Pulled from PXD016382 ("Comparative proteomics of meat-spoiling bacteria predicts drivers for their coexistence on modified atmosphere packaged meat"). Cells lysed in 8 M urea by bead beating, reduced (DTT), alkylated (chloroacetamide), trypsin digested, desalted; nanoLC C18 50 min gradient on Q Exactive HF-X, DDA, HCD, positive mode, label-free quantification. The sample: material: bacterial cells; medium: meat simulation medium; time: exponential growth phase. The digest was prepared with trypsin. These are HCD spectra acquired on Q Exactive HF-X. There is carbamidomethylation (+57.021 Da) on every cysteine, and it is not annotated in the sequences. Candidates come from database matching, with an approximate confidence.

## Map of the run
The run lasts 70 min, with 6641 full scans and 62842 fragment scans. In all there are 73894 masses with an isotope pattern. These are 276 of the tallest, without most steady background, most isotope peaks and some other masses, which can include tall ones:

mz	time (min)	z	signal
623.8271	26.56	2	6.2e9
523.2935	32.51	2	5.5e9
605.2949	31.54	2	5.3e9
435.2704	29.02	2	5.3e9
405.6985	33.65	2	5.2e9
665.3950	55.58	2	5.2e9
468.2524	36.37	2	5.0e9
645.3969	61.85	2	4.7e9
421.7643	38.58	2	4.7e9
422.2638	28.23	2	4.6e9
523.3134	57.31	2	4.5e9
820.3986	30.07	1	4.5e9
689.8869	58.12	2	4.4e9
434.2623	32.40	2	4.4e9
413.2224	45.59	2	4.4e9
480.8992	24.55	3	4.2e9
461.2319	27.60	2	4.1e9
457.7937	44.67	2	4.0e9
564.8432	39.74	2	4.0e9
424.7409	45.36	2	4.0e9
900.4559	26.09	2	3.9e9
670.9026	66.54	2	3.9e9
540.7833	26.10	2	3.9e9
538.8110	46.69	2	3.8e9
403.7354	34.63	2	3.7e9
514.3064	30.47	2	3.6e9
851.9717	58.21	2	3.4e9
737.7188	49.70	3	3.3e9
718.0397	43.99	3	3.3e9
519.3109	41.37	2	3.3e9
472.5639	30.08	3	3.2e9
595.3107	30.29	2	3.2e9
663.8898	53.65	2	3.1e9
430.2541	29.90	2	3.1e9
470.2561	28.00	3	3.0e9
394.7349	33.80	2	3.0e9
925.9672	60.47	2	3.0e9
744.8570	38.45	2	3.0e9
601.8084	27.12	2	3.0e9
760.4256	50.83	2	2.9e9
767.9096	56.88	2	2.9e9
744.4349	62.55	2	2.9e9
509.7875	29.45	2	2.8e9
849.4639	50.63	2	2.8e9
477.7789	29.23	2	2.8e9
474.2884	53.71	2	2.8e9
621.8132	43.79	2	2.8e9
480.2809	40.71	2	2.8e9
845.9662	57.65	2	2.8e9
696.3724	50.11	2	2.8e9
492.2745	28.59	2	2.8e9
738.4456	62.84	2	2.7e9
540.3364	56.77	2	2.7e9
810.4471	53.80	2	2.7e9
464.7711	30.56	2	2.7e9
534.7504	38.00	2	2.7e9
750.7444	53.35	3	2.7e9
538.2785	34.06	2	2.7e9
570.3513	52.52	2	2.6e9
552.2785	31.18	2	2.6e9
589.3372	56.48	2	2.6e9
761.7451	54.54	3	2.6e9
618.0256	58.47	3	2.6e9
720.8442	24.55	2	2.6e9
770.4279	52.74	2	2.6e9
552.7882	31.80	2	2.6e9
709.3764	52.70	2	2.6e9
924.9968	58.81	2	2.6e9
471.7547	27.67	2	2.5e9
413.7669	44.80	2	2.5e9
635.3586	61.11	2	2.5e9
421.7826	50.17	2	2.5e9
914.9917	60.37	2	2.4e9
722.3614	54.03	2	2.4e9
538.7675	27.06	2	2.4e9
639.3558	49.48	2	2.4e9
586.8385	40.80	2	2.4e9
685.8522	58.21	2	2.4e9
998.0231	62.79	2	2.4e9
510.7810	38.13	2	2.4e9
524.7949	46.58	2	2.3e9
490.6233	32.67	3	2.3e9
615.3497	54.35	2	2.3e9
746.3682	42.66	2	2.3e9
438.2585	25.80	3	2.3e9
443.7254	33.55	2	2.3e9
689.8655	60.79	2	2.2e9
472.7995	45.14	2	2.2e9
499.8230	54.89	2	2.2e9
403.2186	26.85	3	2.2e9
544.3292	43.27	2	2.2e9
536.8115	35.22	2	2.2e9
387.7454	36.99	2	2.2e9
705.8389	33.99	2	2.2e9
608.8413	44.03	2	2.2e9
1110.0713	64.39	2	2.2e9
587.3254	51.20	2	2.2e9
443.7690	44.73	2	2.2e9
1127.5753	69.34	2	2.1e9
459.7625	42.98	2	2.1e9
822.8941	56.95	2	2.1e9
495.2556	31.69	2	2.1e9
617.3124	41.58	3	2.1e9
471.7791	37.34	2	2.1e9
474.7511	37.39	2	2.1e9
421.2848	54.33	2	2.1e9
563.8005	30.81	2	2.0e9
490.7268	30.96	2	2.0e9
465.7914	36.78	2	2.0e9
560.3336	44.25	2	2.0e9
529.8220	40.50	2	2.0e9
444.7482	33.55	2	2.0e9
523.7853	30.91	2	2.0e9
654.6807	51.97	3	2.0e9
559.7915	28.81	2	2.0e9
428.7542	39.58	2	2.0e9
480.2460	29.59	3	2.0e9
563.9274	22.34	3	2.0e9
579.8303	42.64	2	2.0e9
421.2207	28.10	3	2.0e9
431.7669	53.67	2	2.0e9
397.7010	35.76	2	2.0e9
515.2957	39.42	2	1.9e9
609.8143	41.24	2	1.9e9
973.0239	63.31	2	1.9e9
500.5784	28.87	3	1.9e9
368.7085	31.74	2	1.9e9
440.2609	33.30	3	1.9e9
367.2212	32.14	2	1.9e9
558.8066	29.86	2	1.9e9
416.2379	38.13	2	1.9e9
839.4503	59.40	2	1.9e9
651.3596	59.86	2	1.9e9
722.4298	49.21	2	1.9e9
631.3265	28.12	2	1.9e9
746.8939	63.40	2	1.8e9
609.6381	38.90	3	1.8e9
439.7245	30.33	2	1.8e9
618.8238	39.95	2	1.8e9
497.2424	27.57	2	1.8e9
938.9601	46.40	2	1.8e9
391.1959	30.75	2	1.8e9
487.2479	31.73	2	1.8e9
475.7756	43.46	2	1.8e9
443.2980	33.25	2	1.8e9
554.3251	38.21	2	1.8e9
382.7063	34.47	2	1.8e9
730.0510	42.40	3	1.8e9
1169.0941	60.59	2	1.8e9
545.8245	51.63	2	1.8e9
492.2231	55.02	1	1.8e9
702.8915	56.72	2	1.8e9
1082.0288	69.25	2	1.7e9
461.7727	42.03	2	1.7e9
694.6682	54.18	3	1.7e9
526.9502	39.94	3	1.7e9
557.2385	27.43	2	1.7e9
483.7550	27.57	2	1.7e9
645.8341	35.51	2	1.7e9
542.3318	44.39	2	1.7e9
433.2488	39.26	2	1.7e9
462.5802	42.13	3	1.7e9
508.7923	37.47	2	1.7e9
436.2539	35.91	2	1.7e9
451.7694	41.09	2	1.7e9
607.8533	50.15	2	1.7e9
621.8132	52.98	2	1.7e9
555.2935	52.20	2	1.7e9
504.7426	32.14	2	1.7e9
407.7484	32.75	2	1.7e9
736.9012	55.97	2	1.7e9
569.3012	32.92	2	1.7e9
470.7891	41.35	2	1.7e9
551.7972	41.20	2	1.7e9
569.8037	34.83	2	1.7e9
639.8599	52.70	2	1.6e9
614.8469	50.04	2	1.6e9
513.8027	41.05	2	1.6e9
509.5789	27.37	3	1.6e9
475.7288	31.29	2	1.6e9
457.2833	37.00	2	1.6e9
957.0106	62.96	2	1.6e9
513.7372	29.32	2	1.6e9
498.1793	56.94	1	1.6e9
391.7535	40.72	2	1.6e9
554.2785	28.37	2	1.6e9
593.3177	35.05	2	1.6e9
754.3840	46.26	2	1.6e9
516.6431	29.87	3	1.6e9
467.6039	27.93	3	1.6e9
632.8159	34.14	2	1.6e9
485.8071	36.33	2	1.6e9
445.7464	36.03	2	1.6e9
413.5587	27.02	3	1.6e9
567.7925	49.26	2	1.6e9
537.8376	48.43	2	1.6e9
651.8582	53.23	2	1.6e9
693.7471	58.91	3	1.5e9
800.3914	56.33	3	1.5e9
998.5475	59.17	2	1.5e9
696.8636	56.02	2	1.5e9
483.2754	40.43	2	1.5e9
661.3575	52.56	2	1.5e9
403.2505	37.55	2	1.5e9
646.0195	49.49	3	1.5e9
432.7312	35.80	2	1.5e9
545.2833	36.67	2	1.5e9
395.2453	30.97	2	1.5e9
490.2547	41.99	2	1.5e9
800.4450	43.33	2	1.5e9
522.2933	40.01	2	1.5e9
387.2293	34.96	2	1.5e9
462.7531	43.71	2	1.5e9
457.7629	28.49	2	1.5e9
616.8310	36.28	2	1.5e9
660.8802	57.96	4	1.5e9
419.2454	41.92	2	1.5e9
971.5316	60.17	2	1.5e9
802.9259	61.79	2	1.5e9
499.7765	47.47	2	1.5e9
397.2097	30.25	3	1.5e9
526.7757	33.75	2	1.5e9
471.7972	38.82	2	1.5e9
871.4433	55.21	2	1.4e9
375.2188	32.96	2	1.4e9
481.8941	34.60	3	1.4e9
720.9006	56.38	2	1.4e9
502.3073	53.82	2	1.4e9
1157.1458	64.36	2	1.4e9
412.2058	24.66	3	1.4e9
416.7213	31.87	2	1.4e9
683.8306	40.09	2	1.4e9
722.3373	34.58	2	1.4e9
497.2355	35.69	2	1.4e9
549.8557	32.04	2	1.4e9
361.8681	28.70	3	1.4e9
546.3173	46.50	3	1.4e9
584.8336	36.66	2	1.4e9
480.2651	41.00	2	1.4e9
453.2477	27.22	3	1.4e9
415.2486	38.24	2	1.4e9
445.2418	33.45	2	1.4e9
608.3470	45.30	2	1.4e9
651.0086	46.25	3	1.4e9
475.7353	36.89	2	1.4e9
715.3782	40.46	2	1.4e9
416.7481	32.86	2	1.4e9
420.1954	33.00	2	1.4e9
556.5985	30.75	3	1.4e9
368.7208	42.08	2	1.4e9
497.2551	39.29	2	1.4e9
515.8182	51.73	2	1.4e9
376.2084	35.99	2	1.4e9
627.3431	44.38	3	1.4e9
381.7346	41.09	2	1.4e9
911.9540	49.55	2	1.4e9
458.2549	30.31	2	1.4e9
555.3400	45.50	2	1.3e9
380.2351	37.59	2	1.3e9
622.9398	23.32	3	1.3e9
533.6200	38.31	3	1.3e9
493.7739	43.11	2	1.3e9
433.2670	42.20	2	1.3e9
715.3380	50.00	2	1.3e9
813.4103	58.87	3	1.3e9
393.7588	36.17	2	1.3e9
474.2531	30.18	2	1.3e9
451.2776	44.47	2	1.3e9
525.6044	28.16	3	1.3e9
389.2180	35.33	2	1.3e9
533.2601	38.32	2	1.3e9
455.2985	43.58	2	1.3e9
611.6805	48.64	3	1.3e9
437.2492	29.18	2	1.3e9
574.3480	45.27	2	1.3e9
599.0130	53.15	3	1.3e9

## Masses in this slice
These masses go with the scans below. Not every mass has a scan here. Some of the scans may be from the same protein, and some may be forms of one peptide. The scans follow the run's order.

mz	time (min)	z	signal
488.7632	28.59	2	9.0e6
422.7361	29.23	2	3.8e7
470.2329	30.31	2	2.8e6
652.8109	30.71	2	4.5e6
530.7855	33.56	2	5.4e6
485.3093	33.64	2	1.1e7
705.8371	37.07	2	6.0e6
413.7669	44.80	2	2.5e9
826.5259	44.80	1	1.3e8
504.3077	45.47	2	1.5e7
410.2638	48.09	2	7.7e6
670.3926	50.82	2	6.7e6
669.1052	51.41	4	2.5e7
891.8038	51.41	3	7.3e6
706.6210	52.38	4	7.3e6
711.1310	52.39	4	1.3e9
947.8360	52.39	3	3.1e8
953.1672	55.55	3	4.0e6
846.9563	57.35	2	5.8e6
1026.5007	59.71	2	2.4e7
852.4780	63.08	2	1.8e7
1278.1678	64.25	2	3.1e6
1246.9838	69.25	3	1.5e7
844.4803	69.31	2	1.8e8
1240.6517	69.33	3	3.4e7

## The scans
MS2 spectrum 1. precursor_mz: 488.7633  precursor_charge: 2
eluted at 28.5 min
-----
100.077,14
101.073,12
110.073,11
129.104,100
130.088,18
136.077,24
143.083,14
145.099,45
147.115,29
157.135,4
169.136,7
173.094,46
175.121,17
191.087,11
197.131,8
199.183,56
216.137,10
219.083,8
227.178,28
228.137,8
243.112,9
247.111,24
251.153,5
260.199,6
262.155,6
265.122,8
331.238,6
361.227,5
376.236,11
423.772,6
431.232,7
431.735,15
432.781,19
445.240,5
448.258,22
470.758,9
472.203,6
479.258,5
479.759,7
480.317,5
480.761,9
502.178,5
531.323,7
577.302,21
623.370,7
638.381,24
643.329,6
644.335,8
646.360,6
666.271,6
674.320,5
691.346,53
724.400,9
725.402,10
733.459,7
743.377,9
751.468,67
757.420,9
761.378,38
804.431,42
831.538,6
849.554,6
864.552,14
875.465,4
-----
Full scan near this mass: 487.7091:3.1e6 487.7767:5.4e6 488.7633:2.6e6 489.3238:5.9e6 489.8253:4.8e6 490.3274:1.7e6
Fragment ions: a2 145.099 | b2 173.094 | y1 175.121 | y2 262.155 | y3 361.227 | y4-NH3 431.232 | y4 448.258 | parent-H2O 2+ 479.759 | y5 577.302 | y6-NH3 674.320 | y6 691.346 | y7 804.431 | y8 875.465
Possible peptides:
1. TALNESVSR: 99%

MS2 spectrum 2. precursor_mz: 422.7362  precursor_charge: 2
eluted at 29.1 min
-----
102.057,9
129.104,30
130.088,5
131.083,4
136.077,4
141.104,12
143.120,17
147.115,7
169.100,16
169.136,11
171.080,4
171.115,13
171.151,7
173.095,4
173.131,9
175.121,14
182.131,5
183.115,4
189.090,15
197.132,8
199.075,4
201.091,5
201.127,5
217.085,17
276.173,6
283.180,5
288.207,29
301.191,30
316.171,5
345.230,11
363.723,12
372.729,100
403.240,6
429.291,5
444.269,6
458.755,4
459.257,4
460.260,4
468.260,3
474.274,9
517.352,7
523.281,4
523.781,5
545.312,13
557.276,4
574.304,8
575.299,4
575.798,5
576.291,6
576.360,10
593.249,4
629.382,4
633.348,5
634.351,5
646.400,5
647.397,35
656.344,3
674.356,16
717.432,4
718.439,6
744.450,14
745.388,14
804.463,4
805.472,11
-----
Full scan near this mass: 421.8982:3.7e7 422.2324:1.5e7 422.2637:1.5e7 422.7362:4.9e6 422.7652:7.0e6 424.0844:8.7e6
Fragment ions: immonium E 102.057 | a2 143.120 | b2 171.115 | y1 175.121 | y2 288.207 | y3 403.240 | y4 474.274 | y5 545.312 | y6-H2O 656.344 | y6 674.356 | y7 745.388
Possible peptides:
1. VAEAADLR: 99%
Probably mixed in: VPAFKPGK/2 at m/z 422.26, with y1 147.115 | b2 197.132 | y3 301.191 | y4 429.291 | y5 576.360 | y6 647.397 | y7 744.450

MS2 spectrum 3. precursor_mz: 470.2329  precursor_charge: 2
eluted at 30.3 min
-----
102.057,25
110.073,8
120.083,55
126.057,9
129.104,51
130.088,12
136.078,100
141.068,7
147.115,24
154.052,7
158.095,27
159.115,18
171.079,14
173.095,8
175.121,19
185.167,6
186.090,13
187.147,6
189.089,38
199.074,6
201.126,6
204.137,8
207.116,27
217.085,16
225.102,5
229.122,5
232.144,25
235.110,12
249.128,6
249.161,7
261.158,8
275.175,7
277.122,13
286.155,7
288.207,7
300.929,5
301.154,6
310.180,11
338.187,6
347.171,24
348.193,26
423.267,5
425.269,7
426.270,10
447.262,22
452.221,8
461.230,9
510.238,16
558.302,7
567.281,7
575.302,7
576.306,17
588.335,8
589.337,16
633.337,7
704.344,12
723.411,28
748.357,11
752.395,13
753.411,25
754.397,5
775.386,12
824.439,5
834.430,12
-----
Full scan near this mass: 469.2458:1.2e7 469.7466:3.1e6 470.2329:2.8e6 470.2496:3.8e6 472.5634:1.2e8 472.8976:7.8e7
Fragment ions: a1 102.057 | immonium F 120.083 | y1-H2O 129.104 | y1-NH3 130.088 | y1 147.115 | a2 189.089 | b2-H2O 199.074 | b2 217.085 | y2 261.158 | internal-VSN 301.154 | y3 348.193 | y4 447.262 | parent-H2O 2+ 461.230 | y5-H2O 558.302 | y5 576.306
Possible peptides:
1. ESFEVSNK: 99%

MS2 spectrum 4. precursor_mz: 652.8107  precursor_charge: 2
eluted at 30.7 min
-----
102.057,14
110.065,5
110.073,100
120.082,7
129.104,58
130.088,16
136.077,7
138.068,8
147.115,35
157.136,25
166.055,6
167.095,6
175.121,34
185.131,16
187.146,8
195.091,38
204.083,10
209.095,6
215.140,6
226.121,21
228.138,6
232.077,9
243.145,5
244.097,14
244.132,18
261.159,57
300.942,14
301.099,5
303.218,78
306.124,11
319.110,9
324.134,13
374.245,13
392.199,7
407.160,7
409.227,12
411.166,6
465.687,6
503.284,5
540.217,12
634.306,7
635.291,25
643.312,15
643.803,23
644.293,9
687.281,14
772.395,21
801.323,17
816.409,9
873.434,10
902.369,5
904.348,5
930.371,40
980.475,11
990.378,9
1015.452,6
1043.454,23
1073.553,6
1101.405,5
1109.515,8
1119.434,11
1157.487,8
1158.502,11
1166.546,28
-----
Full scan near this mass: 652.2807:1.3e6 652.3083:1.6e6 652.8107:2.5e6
Fragment ions: -
Possible peptides: no peptide assigned

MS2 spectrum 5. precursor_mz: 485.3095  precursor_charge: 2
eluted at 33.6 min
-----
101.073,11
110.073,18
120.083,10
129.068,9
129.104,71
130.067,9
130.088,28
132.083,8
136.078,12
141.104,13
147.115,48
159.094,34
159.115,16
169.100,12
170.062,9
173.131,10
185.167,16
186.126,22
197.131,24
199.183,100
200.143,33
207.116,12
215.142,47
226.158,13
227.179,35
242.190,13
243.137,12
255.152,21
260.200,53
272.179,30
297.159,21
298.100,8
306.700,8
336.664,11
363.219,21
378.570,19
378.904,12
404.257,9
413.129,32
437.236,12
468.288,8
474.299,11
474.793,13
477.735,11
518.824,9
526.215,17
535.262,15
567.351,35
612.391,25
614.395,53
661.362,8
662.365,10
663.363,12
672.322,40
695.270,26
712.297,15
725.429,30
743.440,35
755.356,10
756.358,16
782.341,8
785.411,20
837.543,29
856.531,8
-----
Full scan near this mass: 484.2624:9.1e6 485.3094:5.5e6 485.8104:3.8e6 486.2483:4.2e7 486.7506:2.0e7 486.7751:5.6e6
Fragment ions: y1-H2O 129.104 | y1-NH3 130.088 | y1 147.115 | a2 199.183 | b2 227.179 | y6-H2O 2+ 363.219 | y3 404.257 | internal-EPLK 468.288 | y5 614.395 | y6-H2O 725.429 | y6 743.440 | y7 856.531
Possible peptides:
1. LIEPLKEK: 99%

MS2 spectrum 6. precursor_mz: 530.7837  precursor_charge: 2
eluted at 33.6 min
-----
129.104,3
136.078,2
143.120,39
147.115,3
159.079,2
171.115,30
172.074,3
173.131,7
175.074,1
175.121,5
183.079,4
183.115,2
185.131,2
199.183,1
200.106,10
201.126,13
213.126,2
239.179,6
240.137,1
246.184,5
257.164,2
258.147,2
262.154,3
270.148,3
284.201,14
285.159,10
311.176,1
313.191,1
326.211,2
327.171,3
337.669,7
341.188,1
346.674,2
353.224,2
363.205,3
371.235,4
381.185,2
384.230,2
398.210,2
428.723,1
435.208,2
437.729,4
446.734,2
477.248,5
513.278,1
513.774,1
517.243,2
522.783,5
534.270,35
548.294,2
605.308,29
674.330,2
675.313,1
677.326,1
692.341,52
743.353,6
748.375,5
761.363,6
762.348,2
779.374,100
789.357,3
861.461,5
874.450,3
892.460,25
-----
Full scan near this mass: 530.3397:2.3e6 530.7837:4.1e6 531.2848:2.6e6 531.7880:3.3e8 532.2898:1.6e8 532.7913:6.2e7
Fragment ions: y1-H2O 129.104 | y1 147.115 | b2-NH3 183.079 | b2 200.106 | y2-H2O 257.164 | y2-NH3 258.147 | b3 313.191 | b4 384.230 | y3 435.208 | b5 513.278 | y4 548.294 | y6 748.375 | y7 861.461
Possible peptides:
1. AQIAELCQK: 90%

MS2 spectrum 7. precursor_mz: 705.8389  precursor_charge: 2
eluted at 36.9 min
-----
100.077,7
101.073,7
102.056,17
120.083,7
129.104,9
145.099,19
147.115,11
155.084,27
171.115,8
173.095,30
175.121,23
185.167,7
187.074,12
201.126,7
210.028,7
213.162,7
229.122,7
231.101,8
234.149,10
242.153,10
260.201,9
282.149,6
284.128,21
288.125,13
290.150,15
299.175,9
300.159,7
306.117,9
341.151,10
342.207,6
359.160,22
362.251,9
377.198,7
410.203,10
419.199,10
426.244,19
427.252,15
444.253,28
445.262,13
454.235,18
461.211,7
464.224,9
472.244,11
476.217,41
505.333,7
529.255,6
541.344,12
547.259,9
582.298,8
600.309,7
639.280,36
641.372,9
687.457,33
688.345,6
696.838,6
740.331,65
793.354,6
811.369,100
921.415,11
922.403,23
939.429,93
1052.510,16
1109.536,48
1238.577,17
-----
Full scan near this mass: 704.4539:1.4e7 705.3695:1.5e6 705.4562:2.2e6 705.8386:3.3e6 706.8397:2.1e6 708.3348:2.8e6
Fragment ions: immonium Q 101.073 | immonium E 102.056 | a2 145.099 | b2-H2O 155.084 | internal-GL 171.115 | b2 173.095 | y1 175.121 | internal-EG 187.074 | internal-TE 231.101 | internal-LQ 242.153 | internal-EGL-H2O 282.149 | b3-H2O 284.128 | internal-TEG 288.125 | y2 290.150 | internal-GLQ 299.175 | internal-EGL 300.159 | b4-H2O 341.151 | b4 359.160 | y3 419.199 | a5 444.253 | b5-H2O 454.235 | y8-H2O 2+ 461.211 | b5 472.244 | y4 476.217 | b6-H2O 582.298 | b6 600.309 | y5 639.280 | parent-H2O 2+ 696.838 | y6 740.331 | y7-H2O 793.354 | y7 811.369 | y8-H2O 921.415 | y8-NH3 922.403 | y8 939.429 | y9 1052.510 | y10 1109.536 | y11 1238.577
Possible peptides:
1. ATEGLQATYGEDR: 99%

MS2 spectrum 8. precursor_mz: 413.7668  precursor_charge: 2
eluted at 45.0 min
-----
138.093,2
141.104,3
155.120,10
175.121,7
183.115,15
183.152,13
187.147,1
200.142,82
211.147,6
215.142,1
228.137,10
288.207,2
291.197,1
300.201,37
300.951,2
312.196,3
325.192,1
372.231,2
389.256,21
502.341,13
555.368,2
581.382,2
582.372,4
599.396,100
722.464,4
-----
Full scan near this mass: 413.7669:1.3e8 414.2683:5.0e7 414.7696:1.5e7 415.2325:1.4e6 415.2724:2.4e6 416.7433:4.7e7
Fragment ions: y1 175.121 | internal-LP-CO 183.152 | internal-IT-CO 187.147 | a2 200.142 | internal-LP 211.147 | internal-IT 215.142 | b2 228.137 | y2 288.207 | y5-H2O 2+ 291.197 | y5 2+ 300.201 | internal-PIT 312.196 | b3 325.192 | y3-NH3 372.231 | y3 389.256 | y4 502.341 | y5-H2O 581.382 | y5-NH3 582.372 | y5 599.396
Possible peptides:
1. NLPITIR: 98%

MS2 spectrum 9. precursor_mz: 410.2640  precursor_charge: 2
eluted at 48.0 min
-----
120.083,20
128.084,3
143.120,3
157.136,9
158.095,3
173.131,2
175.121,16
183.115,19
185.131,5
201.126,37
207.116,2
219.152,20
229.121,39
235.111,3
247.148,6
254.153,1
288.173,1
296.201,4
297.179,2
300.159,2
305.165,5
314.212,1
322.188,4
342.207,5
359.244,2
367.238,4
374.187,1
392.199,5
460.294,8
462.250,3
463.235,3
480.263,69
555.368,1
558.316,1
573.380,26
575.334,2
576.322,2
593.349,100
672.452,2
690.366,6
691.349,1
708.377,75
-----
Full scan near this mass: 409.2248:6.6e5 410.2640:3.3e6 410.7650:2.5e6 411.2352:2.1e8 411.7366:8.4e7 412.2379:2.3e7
Fragment ions: immonium F 120.083 | y1-NH3 158.095 | y1 175.121 | a2 219.152 | b2 247.148 | internal-VLT-H2O 296.201 | internal-VLT 314.212 | y3 359.244 | y4 460.294 | y5-H2O 555.368 | y5 573.380 | y6 672.452
Possible peptides:
1. FVLTAIR: 99%
Probably mixed in: LDLASFR/2 at m/z 411.23, with b2 229.121 | b3 342.207 | y4 480.263 | y5 593.349 | y6 708.377

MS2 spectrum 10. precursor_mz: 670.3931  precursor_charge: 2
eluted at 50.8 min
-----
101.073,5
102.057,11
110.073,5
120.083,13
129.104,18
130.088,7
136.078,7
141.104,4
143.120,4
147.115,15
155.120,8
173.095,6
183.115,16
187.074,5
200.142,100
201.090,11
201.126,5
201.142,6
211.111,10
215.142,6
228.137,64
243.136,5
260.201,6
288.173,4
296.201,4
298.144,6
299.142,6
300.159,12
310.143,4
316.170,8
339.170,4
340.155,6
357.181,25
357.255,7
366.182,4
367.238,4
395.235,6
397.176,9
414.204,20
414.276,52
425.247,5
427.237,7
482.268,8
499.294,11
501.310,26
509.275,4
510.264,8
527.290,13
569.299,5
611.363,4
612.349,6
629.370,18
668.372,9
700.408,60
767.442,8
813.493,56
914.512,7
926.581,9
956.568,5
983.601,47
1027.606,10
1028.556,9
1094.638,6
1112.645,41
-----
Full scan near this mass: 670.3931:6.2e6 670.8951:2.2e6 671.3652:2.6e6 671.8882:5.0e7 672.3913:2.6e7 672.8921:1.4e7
Fragment ions: immonium Q 101.073 | immonium E 102.057 | y1-H2O 129.104 | y1-NH3 130.088 | y1 147.115 | internal-EG 187.074 | a2 200.142 | b2-NH3 211.111 | internal-LE-CO 215.142 | b2 228.137 | internal-LE 243.136 | y2 260.201 | internal-LEG 300.159 | b3-H2O 339.170 | b3-NH3 340.155 | b3 357.181 | b4-NH3 397.176 | b4 414.204 | y4 414.276 | a5 499.294 | y5 501.310 | b5-H2O 509.275 | b5-NH3 510.264 | b5 527.290 | y6-H2O 611.363 | y6-NH3 612.349 | y6 629.370 | y7 700.408 | y8 813.493 | y9 926.581 | y10 983.601 | y11-H2O 1094.638 | y11 1112.645
Possible peptides:
1. NLEGLIAQSPGIK: 99%

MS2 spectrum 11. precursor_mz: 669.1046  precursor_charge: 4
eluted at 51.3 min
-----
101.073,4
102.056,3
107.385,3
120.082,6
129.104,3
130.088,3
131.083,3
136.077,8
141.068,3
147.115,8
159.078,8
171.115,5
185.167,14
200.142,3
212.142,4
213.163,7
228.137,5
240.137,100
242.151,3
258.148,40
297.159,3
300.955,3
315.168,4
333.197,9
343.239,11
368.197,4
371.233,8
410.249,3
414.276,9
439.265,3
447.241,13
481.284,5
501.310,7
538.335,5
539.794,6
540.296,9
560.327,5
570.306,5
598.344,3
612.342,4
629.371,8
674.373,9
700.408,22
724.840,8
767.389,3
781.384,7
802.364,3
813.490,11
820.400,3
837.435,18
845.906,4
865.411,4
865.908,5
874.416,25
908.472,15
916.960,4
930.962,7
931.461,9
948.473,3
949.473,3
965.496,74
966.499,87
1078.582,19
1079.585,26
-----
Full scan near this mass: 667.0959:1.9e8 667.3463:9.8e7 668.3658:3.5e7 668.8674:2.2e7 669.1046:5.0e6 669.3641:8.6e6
Against scan 10, the neutral mass is about 1333.62 Da heavier. Shared peaks include that scan's y1, y4, y5, y6, y7 and y8.
Fragment ions: immonium Q 101.073 | immonium E 102.056 | immonium F 120.082 | y1-H2O 129.104 | y1-NH3 130.088 | y1 147.115 | y5-H2O 2+ 242.151 | y4 414.276 | y5 501.310 | y6-NH3 612.342 | y6 629.371 | y7 700.408 | b14 2+ 724.840 | b15 2+ 781.384 | y8 813.490 | b16 2+ 845.906 | b17-H2O 2+ 865.411 | b17-NH3 2+ 865.908 | b17 2+ 874.416 | b18 2+ 930.962 | b18 2+ iso1 931.461
Possible peptides:
1. FGGGVHTPELHSDNLEGLIAQSPGIK: 90%

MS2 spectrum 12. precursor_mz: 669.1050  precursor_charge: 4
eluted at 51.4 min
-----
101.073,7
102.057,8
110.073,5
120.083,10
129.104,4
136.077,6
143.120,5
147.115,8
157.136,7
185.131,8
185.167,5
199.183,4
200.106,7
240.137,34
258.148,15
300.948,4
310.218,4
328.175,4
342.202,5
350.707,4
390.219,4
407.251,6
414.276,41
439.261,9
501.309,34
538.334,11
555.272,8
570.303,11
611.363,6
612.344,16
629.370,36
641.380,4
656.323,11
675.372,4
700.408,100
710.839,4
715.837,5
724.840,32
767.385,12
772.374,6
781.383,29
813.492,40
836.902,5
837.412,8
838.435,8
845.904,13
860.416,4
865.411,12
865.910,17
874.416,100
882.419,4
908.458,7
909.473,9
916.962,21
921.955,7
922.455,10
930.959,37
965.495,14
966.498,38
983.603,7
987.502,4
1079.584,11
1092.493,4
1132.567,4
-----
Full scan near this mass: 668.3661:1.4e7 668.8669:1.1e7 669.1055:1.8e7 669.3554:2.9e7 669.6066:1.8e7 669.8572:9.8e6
Same precursor as scan 11 and at about the same time. Shared peaks include scan 11's b17 2+, b18 2+, y1, y4, y5, y6, y7 and y8.
Fragment ions: immonium Q 101.073 | immonium E 102.057 | immonium H 110.073 | immonium F 120.083 | y1-H2O 129.104 | y1 147.115 | internal-IA-CO 157.136 | internal-IA 185.131 | internal-AQ 200.106 | y7 2+ 350.707 | y8 2+ 407.251 | y4 414.276 | y5 501.309 | b6 555.272 | y6-H2O 611.363 | y6-NH3 612.344 | y6 629.370 | b7 656.323 | y7 700.408 | b14-H2O 2+ 715.837 | b14 2+ 724.840 | b15-H2O 2+ 772.374 | b15 2+ 781.383 | y8 813.492 | b16-H2O 2+ 836.902 | b16 2+ 845.904 | b17-H2O 2+ 865.411 | b17-NH3 2+ 865.910 | b17 2+ 874.416 | b9 882.419 | b18-H2O 2+ 921.955 | b18-H2O 2+ iso1 922.455 | b18 2+ 930.959 | y10 983.603 | b19 2+ 987.502 | b11 1132.567
Possible peptides:
1. FGGGVHTPELHSDNLEGLIAQSPGIK: 99%

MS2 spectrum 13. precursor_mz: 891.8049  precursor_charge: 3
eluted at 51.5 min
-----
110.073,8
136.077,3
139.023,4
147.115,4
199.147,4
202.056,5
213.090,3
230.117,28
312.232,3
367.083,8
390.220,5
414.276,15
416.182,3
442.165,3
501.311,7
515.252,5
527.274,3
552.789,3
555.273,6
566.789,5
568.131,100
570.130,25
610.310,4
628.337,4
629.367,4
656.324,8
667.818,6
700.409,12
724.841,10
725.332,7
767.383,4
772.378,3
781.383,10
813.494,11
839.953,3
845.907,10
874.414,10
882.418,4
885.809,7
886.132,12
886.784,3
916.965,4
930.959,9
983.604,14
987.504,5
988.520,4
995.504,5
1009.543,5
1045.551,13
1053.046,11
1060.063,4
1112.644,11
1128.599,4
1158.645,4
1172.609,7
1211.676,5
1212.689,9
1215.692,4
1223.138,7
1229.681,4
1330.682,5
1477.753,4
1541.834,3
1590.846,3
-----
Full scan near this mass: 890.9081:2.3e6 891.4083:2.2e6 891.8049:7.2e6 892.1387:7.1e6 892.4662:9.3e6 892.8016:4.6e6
Same neutral mass as scan 12, at another charge and at about the same time. Shared peaks include that scan's b19 2+, y1, y4, y5, y6, y7, y8 and y10.
Fragment ions: immonium H 110.073 | y1 147.115 | y4 414.276 | y5 501.311 | b6 555.273 | b11 2+ 566.789 | b12 2+ 610.310 | y6 629.367 | b7 656.324 | b13 2+ 667.818 | y7 700.409 | b14 2+ 724.841 | b15-H2O 2+ 772.378 | b15 2+ 781.383 | y8 813.494 | y16 2+ 839.953 | b16 2+ 845.907 | b17 2+ 874.414 | b9 882.418 | parent-NH3 3+ 886.132 | b18 2+ 930.959 | y10 983.604 | b19 2+ 987.504 | b10 995.504 | y19 2+ 1009.543 | y20 2+ 1060.063 | y11 1112.644 | y21 2+ 1128.599 | y15 1541.834
Possible peptides:
1. FGGGVHTPELHSDNLEGLIAQSPGIK: 99%

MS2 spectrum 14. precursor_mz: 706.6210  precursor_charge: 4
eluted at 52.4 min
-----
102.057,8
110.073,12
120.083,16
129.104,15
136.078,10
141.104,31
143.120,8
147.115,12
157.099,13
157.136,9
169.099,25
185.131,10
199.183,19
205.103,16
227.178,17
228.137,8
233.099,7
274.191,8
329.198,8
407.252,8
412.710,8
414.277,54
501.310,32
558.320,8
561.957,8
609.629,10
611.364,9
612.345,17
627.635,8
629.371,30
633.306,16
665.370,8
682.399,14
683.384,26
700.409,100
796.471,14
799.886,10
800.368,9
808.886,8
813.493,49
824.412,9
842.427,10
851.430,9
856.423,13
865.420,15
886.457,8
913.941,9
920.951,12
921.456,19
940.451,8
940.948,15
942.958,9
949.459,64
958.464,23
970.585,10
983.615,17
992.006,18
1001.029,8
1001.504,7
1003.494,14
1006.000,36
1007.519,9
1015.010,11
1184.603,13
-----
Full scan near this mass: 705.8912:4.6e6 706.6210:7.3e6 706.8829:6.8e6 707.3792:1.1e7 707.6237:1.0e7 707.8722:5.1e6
Fragment ions: -
Possible peptides: no reliable match

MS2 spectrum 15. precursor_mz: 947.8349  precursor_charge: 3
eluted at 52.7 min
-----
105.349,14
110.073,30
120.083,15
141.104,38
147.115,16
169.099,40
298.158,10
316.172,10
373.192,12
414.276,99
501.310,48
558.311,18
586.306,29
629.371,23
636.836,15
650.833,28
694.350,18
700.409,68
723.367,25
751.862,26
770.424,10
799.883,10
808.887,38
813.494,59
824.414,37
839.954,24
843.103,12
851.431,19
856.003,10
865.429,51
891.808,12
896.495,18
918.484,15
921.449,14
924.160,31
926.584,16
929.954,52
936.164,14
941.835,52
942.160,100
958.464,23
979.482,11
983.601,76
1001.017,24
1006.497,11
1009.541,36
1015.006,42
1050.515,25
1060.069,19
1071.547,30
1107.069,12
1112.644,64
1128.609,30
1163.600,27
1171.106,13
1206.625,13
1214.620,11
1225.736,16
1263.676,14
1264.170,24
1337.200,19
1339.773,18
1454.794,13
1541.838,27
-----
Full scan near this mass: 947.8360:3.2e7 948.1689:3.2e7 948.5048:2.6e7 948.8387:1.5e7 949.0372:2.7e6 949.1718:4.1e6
Against scan 13, this peptide measures about 168.09 Da heavier. The peaks in common include scan 13's y8, y10, y11, y15, y16 2+, y19 2+, y20 2+ and y21 2+. Shifted by that mass, divided by the ion's charge: scan 13's b6 to 723.367 (b8 here), b7 to 824.414 (b9 here), b9 to 1050.515 (b11 here), b10 to 1163.600 (b12 here), b11 2+ to 650.833 (b13 2+ here).
Fragment ions: immonium H 110.073 | immonium F 120.083 | a2 141.104 | y1 147.115 | b2 169.099 | b3-H2O 298.158 | b3 316.172 | b4 373.192 | y4 414.276 | y5 501.310 | a7 558.311 | b7 586.306 | y6 629.371 | b13 2+ 650.833 | b14 2+ 694.350 | y7 700.409 | b8 723.367 | b15 2+ 751.862 | b16-H2O 2+ 799.883 | b16 2+ 808.887 | y8 813.494 | b9 824.414 | y16 2+ 839.954 | b17 2+ 865.429 | y26 3+ 891.808 | y17 2+ 896.495 | y27 3+ 924.160 | y9 926.584 | b18 2+ 929.954 | parent-H2O 3+ 941.835 | parent-NH3 3+ 942.160 | b19 2+ 958.464 | y10 983.601 | b20-NH3 2+ 1006.497 | y19 2+ 1009.541 | b20 2+ 1015.006 | b11 1050.515 | y20 2+ 1060.069 | b21 2+ 1071.547 | b22 2+ 1107.069 | y11 1112.644 | y21 2+ 1128.609 | b12 1163.600 | b23 2+ 1171.106 | b24 2+ 1214.620 | y12 1225.736 | y25 2+ 1263.676 | y25 2+ iso1 1264.170 | y26 2+ 1337.200 | y13 1339.773 | y14 1454.794 | y15 1541.838
Possible peptides:
1. APFGGGVHTPELHSDNLEGLIAQSPGIK: 99%

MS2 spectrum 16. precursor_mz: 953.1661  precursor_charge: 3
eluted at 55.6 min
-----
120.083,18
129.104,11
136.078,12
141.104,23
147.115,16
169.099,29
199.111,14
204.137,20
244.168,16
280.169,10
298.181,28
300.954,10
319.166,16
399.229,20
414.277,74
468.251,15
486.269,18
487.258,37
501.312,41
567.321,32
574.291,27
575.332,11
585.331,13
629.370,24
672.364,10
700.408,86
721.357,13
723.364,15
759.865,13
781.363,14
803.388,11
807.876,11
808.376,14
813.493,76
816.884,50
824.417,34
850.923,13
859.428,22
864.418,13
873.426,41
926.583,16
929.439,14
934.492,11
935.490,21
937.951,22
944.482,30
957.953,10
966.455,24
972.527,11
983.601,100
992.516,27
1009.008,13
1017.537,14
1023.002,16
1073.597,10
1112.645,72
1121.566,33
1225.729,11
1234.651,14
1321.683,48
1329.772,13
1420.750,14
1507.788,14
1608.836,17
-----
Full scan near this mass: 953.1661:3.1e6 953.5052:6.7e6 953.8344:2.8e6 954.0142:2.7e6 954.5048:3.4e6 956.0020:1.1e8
Against scan 15, this peptide measures about 15.99 Da heavier. The peaks in common include scan 15's y5, y6, y7, y8, y9, y10, y11 and y12. Moved by the same mass, divided by the ion's charge: scan 15's b15 2+ to 759.865, b16 2+ to 816.884, b17 2+ to 873.426, b18 2+ to 937.951, b19 2+ to 966.455.
Fragment ions: immonium F 120.083 | y1-H2O 129.104 | a2 141.104 | y1 147.115 | b2 169.099 | internal-TP 199.111 | y4 414.277 | y5 501.312 | y6 629.370 | y7 700.408 | b8 723.364 | b15 2+ 759.865 | b16-H2O 2+ 807.876 | b16-NH3 2+ 808.376 | y8 813.493 | b16 2+ 816.884 | b9 824.417 | b17-H2O 2+ 864.418 | b17 2+ 873.426 | y9 926.583 | b18-NH3 2+ 929.439 | b18 2+ 937.951 | b19-NH3 2+ 957.953 | b19 2+ 966.455 | y10 983.601 | y19 2+ 1017.537 | b20 2+ 1023.002 | y11 1112.645 | y12 1225.729 | y24-NH3 2+ 1234.651
Possible peptides:
1. APFGGGVHTPELH(+15.99)SDNLEGLIAQSPGIK: 65%
2. APFGGGVHTP(+15.99)ELHSDNLEGLIAQSPGIK: 5%
The site of the modification is ambiguous.

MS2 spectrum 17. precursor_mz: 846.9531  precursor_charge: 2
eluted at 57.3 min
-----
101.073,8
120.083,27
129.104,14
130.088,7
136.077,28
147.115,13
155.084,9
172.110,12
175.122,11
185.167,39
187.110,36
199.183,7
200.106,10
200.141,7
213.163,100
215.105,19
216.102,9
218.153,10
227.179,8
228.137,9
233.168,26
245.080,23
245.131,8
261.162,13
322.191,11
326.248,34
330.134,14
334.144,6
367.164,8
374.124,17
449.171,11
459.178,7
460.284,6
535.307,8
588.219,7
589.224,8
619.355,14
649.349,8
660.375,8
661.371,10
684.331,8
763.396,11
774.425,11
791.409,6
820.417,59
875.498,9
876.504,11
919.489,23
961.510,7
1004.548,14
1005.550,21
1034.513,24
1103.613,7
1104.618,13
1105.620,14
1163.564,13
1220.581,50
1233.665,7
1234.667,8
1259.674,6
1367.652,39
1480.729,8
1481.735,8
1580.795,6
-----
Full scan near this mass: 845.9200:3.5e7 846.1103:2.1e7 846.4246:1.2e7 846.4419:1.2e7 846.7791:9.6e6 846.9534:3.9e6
Fragment ions: immonium F 120.083 | y1 175.122 | a2 185.167 | internal-DV-CO 187.110 | internal-LI-CO 199.183 | b2 213.163 | internal-DV 215.105 | internal-LI 227.179 | internal-IF-CO 233.168 | internal-ED 245.080 | internal-IF 261.162 | y2 322.191 | b3 326.248 | internal-FGE 334.144 | internal-FGED 449.171 | y5 535.307 | y6 649.349 | y13 2+ 684.331 | y7 763.396 | y8 820.417 | y9 919.489 | y10 1034.513 | y11 1163.564 | y12 1220.581 | y13 1367.652 | y14 1480.729 | y14 iso1 1481.735
Possible peptides:
1. VLIFGEDVGNNGGVFR: 99%

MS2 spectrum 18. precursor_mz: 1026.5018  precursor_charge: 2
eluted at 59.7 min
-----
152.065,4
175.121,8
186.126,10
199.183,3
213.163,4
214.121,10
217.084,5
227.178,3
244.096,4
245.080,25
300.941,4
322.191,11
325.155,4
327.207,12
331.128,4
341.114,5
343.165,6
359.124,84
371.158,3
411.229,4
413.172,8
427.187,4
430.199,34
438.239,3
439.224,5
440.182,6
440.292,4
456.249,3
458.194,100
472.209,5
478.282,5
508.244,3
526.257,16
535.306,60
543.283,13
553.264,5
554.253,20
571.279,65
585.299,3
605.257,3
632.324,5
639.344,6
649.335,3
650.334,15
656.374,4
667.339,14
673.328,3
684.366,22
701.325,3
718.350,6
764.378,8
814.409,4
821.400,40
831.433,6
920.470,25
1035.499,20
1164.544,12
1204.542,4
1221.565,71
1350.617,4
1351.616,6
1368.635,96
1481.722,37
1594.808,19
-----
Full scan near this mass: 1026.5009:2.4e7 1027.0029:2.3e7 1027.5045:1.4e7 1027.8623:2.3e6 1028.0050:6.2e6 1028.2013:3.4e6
Relative to scan 17, this peptide measures about 359.10 Da heavier. The peaks in common include scan 17's y1, y2 and y5.
Fragment ions: y1 175.121 | internal-NV-CO 186.126 | internal-LI-CO 199.183 | internal-VL 213.163 | internal-NV 214.121 | a2 217.084 | internal-LI 227.178 | internal-EN 244.096 | b2 245.080 | y2 322.191 | internal-ENV-H2O 325.155 | internal-NVL 327.207 | a3 331.128 | b3-H2O 341.114 | internal-ENV 343.165 | b3 359.124 | a4 430.199 | b4-H2O 440.182 | internal-NVLI 440.292 | internal-ENVL 456.249 | b4 458.194 | y4 478.282 | y5 535.306 | a5 543.283 | b5-H2O 553.264 | b5-NH3 554.253 | b5 571.279 | y6 650.334 | a6 656.374 | b6-NH3 667.339 | b6 684.366 | y7 764.378 | b7-NH3 814.409 | y8 821.400 | b7 831.433 | y9 920.470 | y10 1035.499 | y11 1164.544 | y12-NH3 1204.542 | y12 1221.565 | y13-H2O 1350.617 | y13-NH3 1351.616 | y13 1368.635 | y14 1481.722 | y15 1594.808
Possible peptides:
1. DENVLIFGEDVGNN(+0.98)GGVFR: 99%

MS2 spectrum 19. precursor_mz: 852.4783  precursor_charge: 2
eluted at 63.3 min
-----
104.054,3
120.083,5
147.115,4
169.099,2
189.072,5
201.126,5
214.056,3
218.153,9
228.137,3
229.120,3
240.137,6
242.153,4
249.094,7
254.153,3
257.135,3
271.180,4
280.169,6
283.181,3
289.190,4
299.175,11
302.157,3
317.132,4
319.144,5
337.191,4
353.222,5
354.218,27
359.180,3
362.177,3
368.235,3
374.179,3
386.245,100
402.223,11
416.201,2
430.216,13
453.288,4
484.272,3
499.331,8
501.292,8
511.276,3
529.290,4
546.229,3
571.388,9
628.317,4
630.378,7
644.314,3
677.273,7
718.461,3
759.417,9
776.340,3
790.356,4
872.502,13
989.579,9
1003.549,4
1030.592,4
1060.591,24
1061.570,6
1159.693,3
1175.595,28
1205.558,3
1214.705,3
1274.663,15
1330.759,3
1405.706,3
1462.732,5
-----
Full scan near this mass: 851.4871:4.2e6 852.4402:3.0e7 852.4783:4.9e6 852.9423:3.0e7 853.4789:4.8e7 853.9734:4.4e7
Fragment ions: immonium M 104.054 | y1 147.115 | b2 249.094 | b3 362.177 | y6 630.378 | y10 1030.592 | y12 1214.705
Possible peptides:
1. TM(+15.99)IQAITDALALELGK: 90%
Probably mixed in: AGLGMVDGMLEMIPAAK/2 at m/z 852.44, with y2 218.153 | b3 242.153 | y3 289.190 | b4 299.175 | y4 386.245 | b5 430.216 | y5 499.331 | b6 529.290 | b7 644.314 | y7 759.417 | y8 872.502 | y11 1175.595 | y12 1274.663 | y13 1405.706 | y14 1462.732

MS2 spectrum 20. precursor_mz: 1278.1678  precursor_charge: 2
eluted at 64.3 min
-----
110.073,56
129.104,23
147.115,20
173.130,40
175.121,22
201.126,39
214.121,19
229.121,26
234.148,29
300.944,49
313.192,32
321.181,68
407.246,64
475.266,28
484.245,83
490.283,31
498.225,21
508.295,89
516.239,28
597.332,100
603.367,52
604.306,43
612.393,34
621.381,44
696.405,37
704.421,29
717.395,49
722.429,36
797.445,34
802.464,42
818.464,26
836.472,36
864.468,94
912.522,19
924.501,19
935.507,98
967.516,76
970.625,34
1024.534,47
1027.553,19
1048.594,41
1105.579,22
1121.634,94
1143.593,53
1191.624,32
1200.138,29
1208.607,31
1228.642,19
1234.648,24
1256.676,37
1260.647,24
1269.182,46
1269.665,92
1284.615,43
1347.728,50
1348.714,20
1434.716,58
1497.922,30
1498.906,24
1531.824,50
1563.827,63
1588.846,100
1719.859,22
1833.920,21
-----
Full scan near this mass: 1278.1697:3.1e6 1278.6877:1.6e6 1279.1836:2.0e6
Fragment ions: -
Possible peptides: no reliable match

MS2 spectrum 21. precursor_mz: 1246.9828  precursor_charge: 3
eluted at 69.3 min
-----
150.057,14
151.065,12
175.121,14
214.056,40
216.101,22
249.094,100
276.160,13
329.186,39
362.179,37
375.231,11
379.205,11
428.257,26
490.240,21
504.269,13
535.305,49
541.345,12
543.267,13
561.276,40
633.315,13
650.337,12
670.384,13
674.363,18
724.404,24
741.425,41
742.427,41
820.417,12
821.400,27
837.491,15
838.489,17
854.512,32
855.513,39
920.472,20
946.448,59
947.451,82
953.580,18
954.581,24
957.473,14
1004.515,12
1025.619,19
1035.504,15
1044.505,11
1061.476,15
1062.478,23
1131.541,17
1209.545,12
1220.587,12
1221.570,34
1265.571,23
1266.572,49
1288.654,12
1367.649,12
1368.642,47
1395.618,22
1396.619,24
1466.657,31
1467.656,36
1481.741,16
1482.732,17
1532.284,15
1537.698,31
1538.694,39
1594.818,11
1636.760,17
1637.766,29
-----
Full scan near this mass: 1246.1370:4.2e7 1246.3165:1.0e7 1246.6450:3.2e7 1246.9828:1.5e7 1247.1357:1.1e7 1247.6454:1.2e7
Fragment ions: y1 175.121 | b2 249.094 | b3 362.179 | internal-ELGK 428.257 | b4 490.240 | y5 535.305 | b5-H2O 543.267 | b5 561.276 | y6-NH3 633.315 | y6 650.337 | b6 674.363 | y8 821.400 | y9 920.472 | y10 1035.504 | y12 1221.570 | y13 1368.642 | y29 2+ 1532.284 | y15 1594.818
Possible peptides:
1. TM(+15.99)IQAITDALALELGKDENVLIFGEDVGNN(+0.98)GGVFR selected as M+2: 90%

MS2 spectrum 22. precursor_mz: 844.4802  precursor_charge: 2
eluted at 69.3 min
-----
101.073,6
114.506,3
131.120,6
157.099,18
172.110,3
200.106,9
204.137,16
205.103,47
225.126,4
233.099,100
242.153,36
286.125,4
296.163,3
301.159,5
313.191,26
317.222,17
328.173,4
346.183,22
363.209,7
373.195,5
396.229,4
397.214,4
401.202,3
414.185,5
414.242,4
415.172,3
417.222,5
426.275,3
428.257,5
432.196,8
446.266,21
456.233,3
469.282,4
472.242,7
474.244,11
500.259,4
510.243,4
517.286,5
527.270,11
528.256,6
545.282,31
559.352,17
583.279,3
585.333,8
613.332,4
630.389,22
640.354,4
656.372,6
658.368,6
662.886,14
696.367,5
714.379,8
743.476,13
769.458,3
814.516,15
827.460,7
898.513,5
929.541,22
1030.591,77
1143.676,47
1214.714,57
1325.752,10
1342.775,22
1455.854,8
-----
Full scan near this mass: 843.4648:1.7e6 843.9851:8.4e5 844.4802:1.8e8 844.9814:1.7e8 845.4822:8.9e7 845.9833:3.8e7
Relative to scan 19, the neutral mass is about 16.00 Da lighter. Shared peaks include that scan's y6, y10 and y12. Moved by the same mass: that scan's b2 to 233.099, b3 to 346.183.
Fragment ions: immonium Q 101.073 | internal-QA-CO 172.110 | internal-QA 200.106 | y2 204.137 | a2 205.103 | b2 233.099 | internal-IQ 242.153 | internal-IQA 313.191 | y3 317.222 | b3-H2O 328.173 | b3 346.183 | internal-MIQ 373.195 | internal-QAIT 414.242 | internal-IQAI 426.275 | y4-H2O 428.257 | y4 446.266 | b4-H2O 456.233 | b4 474.244 | a5 517.286 | b5-H2O 527.270 | b5-NH3 528.256 | b5 545.282 | y5 559.352 | y6 630.389 | b6-H2O 640.354 | b6 658.368 | y13-H2O 2+ 662.886 | y7 743.476 | y8 814.516 | y9 929.541 | y10 1030.591 | y11 1143.676 | y12 1214.714 | y13-NH3 1325.752 | y13 1342.775 | y14 1455.854
Possible peptides:
1. TMIQAITDALALELGK: 99%

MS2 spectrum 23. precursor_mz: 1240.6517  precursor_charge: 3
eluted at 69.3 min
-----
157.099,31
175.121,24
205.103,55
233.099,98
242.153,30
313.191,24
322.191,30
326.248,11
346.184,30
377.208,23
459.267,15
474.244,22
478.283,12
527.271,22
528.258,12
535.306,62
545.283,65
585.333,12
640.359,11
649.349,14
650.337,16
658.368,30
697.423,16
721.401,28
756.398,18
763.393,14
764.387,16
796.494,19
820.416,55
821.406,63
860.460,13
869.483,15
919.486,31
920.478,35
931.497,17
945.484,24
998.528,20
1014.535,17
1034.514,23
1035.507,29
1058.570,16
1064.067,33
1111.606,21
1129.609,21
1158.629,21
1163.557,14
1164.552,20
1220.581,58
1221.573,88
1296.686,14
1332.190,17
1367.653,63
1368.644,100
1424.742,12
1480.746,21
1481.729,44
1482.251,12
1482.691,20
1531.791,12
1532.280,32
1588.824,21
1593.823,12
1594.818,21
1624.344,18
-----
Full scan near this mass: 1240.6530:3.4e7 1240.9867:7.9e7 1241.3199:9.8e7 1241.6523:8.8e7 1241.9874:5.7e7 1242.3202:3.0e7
Relative to scan 17, this peptide measures about 2027.04 Da heavier. Recurring here: that scan's y7, y8, y9, y10, y11, y12, y13 and y14.
Fragment ions: internal-VG 157.099 | y1 175.121 | a2 205.103 | b2 233.099 | internal-IQ 242.153 | internal-IQA 313.191 | y2 322.191 | b3 346.184 | b4 474.244 | y4 478.283 | b5-H2O 527.271 | b5-NH3 528.258 | y5 535.306 | b5 545.283 | b6-H2O 640.359 | y6 649.349 | b6 658.368 | y7 763.393 | y8 820.416 | y9 919.486 | b9 945.484 | b19 2+ 1014.535 | y10 1034.514 | b10 1058.570 | b20 2+ 1064.067 | b21-H2O 2+ 1111.606 | b11 1129.609 | y11 1163.557 | y11 iso1 1164.552 | y12 1220.581 | y13 1367.653 | y13 iso1 1368.644 | y14 1480.746 | y29 2+ 1531.791 | y29 2+ iso1 1532.280 | y15 1593.823 | y15 iso1 1594.818
Possible peptides:
1. TMIQAITDALALELGKDENVLIFGEDVGNNGGVFR: 99%
Probably mixed in: IVLLEEVLNEAVNLANQQITEK/2 at m/z 1240.70, with b3 326.248 | y3 377.208 | b6 697.423 | b7 796.494 | y7 860.460 | y8 931.497 | y10 1158.629

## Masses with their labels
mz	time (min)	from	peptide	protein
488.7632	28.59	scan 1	TALNESVSR	histidine kinase (A0AAW9JN28)
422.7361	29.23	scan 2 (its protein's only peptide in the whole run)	VAEAADLR	OsmC family protein (A0AAW9K9D7) (rests on one peptide)
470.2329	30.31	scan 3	ESFEVSNK	histidine kinase (A0AAW9JN28)
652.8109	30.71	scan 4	not assigned	-
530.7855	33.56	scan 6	AQIAELCQK	histidine kinase (A0AAW9JN28)
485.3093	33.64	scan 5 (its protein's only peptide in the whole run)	LIEPLKEK	AAA family ATPase (A0A9Q3SUD7) (rests on one peptide)
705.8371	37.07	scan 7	ATEGLQATYGEDR	Alpha-ketoacid dehydrogenase subunit beta (A0AAW9KDU2)
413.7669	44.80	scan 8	NLPITIR	Alpha-ketoacid dehydrogenase subunit beta (A0AAW9KDU2)
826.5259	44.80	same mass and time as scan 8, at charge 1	NLPITIR	Alpha-ketoacid dehydrogenase subunit beta (A0AAW9KDU2)
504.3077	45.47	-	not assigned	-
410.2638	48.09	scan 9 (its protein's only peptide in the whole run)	FVLTAIR	phnE (rests on one peptide)
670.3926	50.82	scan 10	NLEGLIAQSPGIK	Alpha-ketoacid dehydrogenase subunit beta (A0AAW9KDU2)
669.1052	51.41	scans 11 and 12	FGGGVHTPELHSDNLEGLIAQSPGIK	Alpha-ketoacid dehydrogenase subunit beta (A0AAW9KDU2)
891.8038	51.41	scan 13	FGGGVHTPELHSDNLEGLIAQSPGIK	Alpha-ketoacid dehydrogenase subunit beta (A0AAW9KDU2)
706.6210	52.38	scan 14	not assigned	-
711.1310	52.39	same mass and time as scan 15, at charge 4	APFGGGVHTPELHSDNLEGLIAQSPGIK	Alpha-ketoacid dehydrogenase subunit beta (A0AAW9KDU2)
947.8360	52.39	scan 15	APFGGGVHTPELHSDNLEGLIAQSPGIK	Alpha-ketoacid dehydrogenase subunit beta (A0AAW9KDU2)
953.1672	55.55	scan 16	APFGGGVHTPELH(+15.99)SDNLEGLIAQSPGIK (uncertain)	Alpha-ketoacid dehydrogenase subunit beta (A0AAW9KDU2), if the peptide is right
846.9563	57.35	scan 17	VLIFGEDVGNNGGVFR	Alpha-ketoacid dehydrogenase subunit beta (A0AAW9KDU2)
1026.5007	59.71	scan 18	DENVLIFGEDVGNN(+0.98)GGVFR	Alpha-ketoacid dehydrogenase subunit beta (A0AAW9KDU2)
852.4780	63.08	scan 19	TM(+15.99)IQAITDALALELGK	Alpha-ketoacid dehydrogenase subunit beta (A0AAW9KDU2)
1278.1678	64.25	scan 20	not assigned	-
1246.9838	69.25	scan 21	TM(+15.99)IQAITDALALELGKDENVLIFGEDVGNN(+0.98)GGVFR selected as M+2	Alpha-ketoacid dehydrogenase subunit beta (A0AAW9KDU2)
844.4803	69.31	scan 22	TMIQAITDALALELGK	Alpha-ketoacid dehydrogenase subunit beta (A0AAW9KDU2)
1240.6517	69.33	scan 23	TMIQAITDALALELGKDENVLIFGEDVGNNGGVFR	Alpha-ketoacid dehydrogenase subunit beta (A0AAW9KDU2)

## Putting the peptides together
- Scans 1, 3 and 6: 3 peptides of histidine kinase (RAK27_04045, A0AAW9JN28). These scans cover residues 4-12, 138-145 and 314-322 of its 475 residues.
- Scans 7, 8, 10, 11, 12, 13, 15, 17, 18, 19, 21, 22 and 23: 9 peptides of Alpha-ketoacid dehydrogenase subunit beta (RAK27_16745, A0AAW9KDU2). These scans cover residues 5-52 and 110-144 of its 325 residues. Scan 16 may belong here too.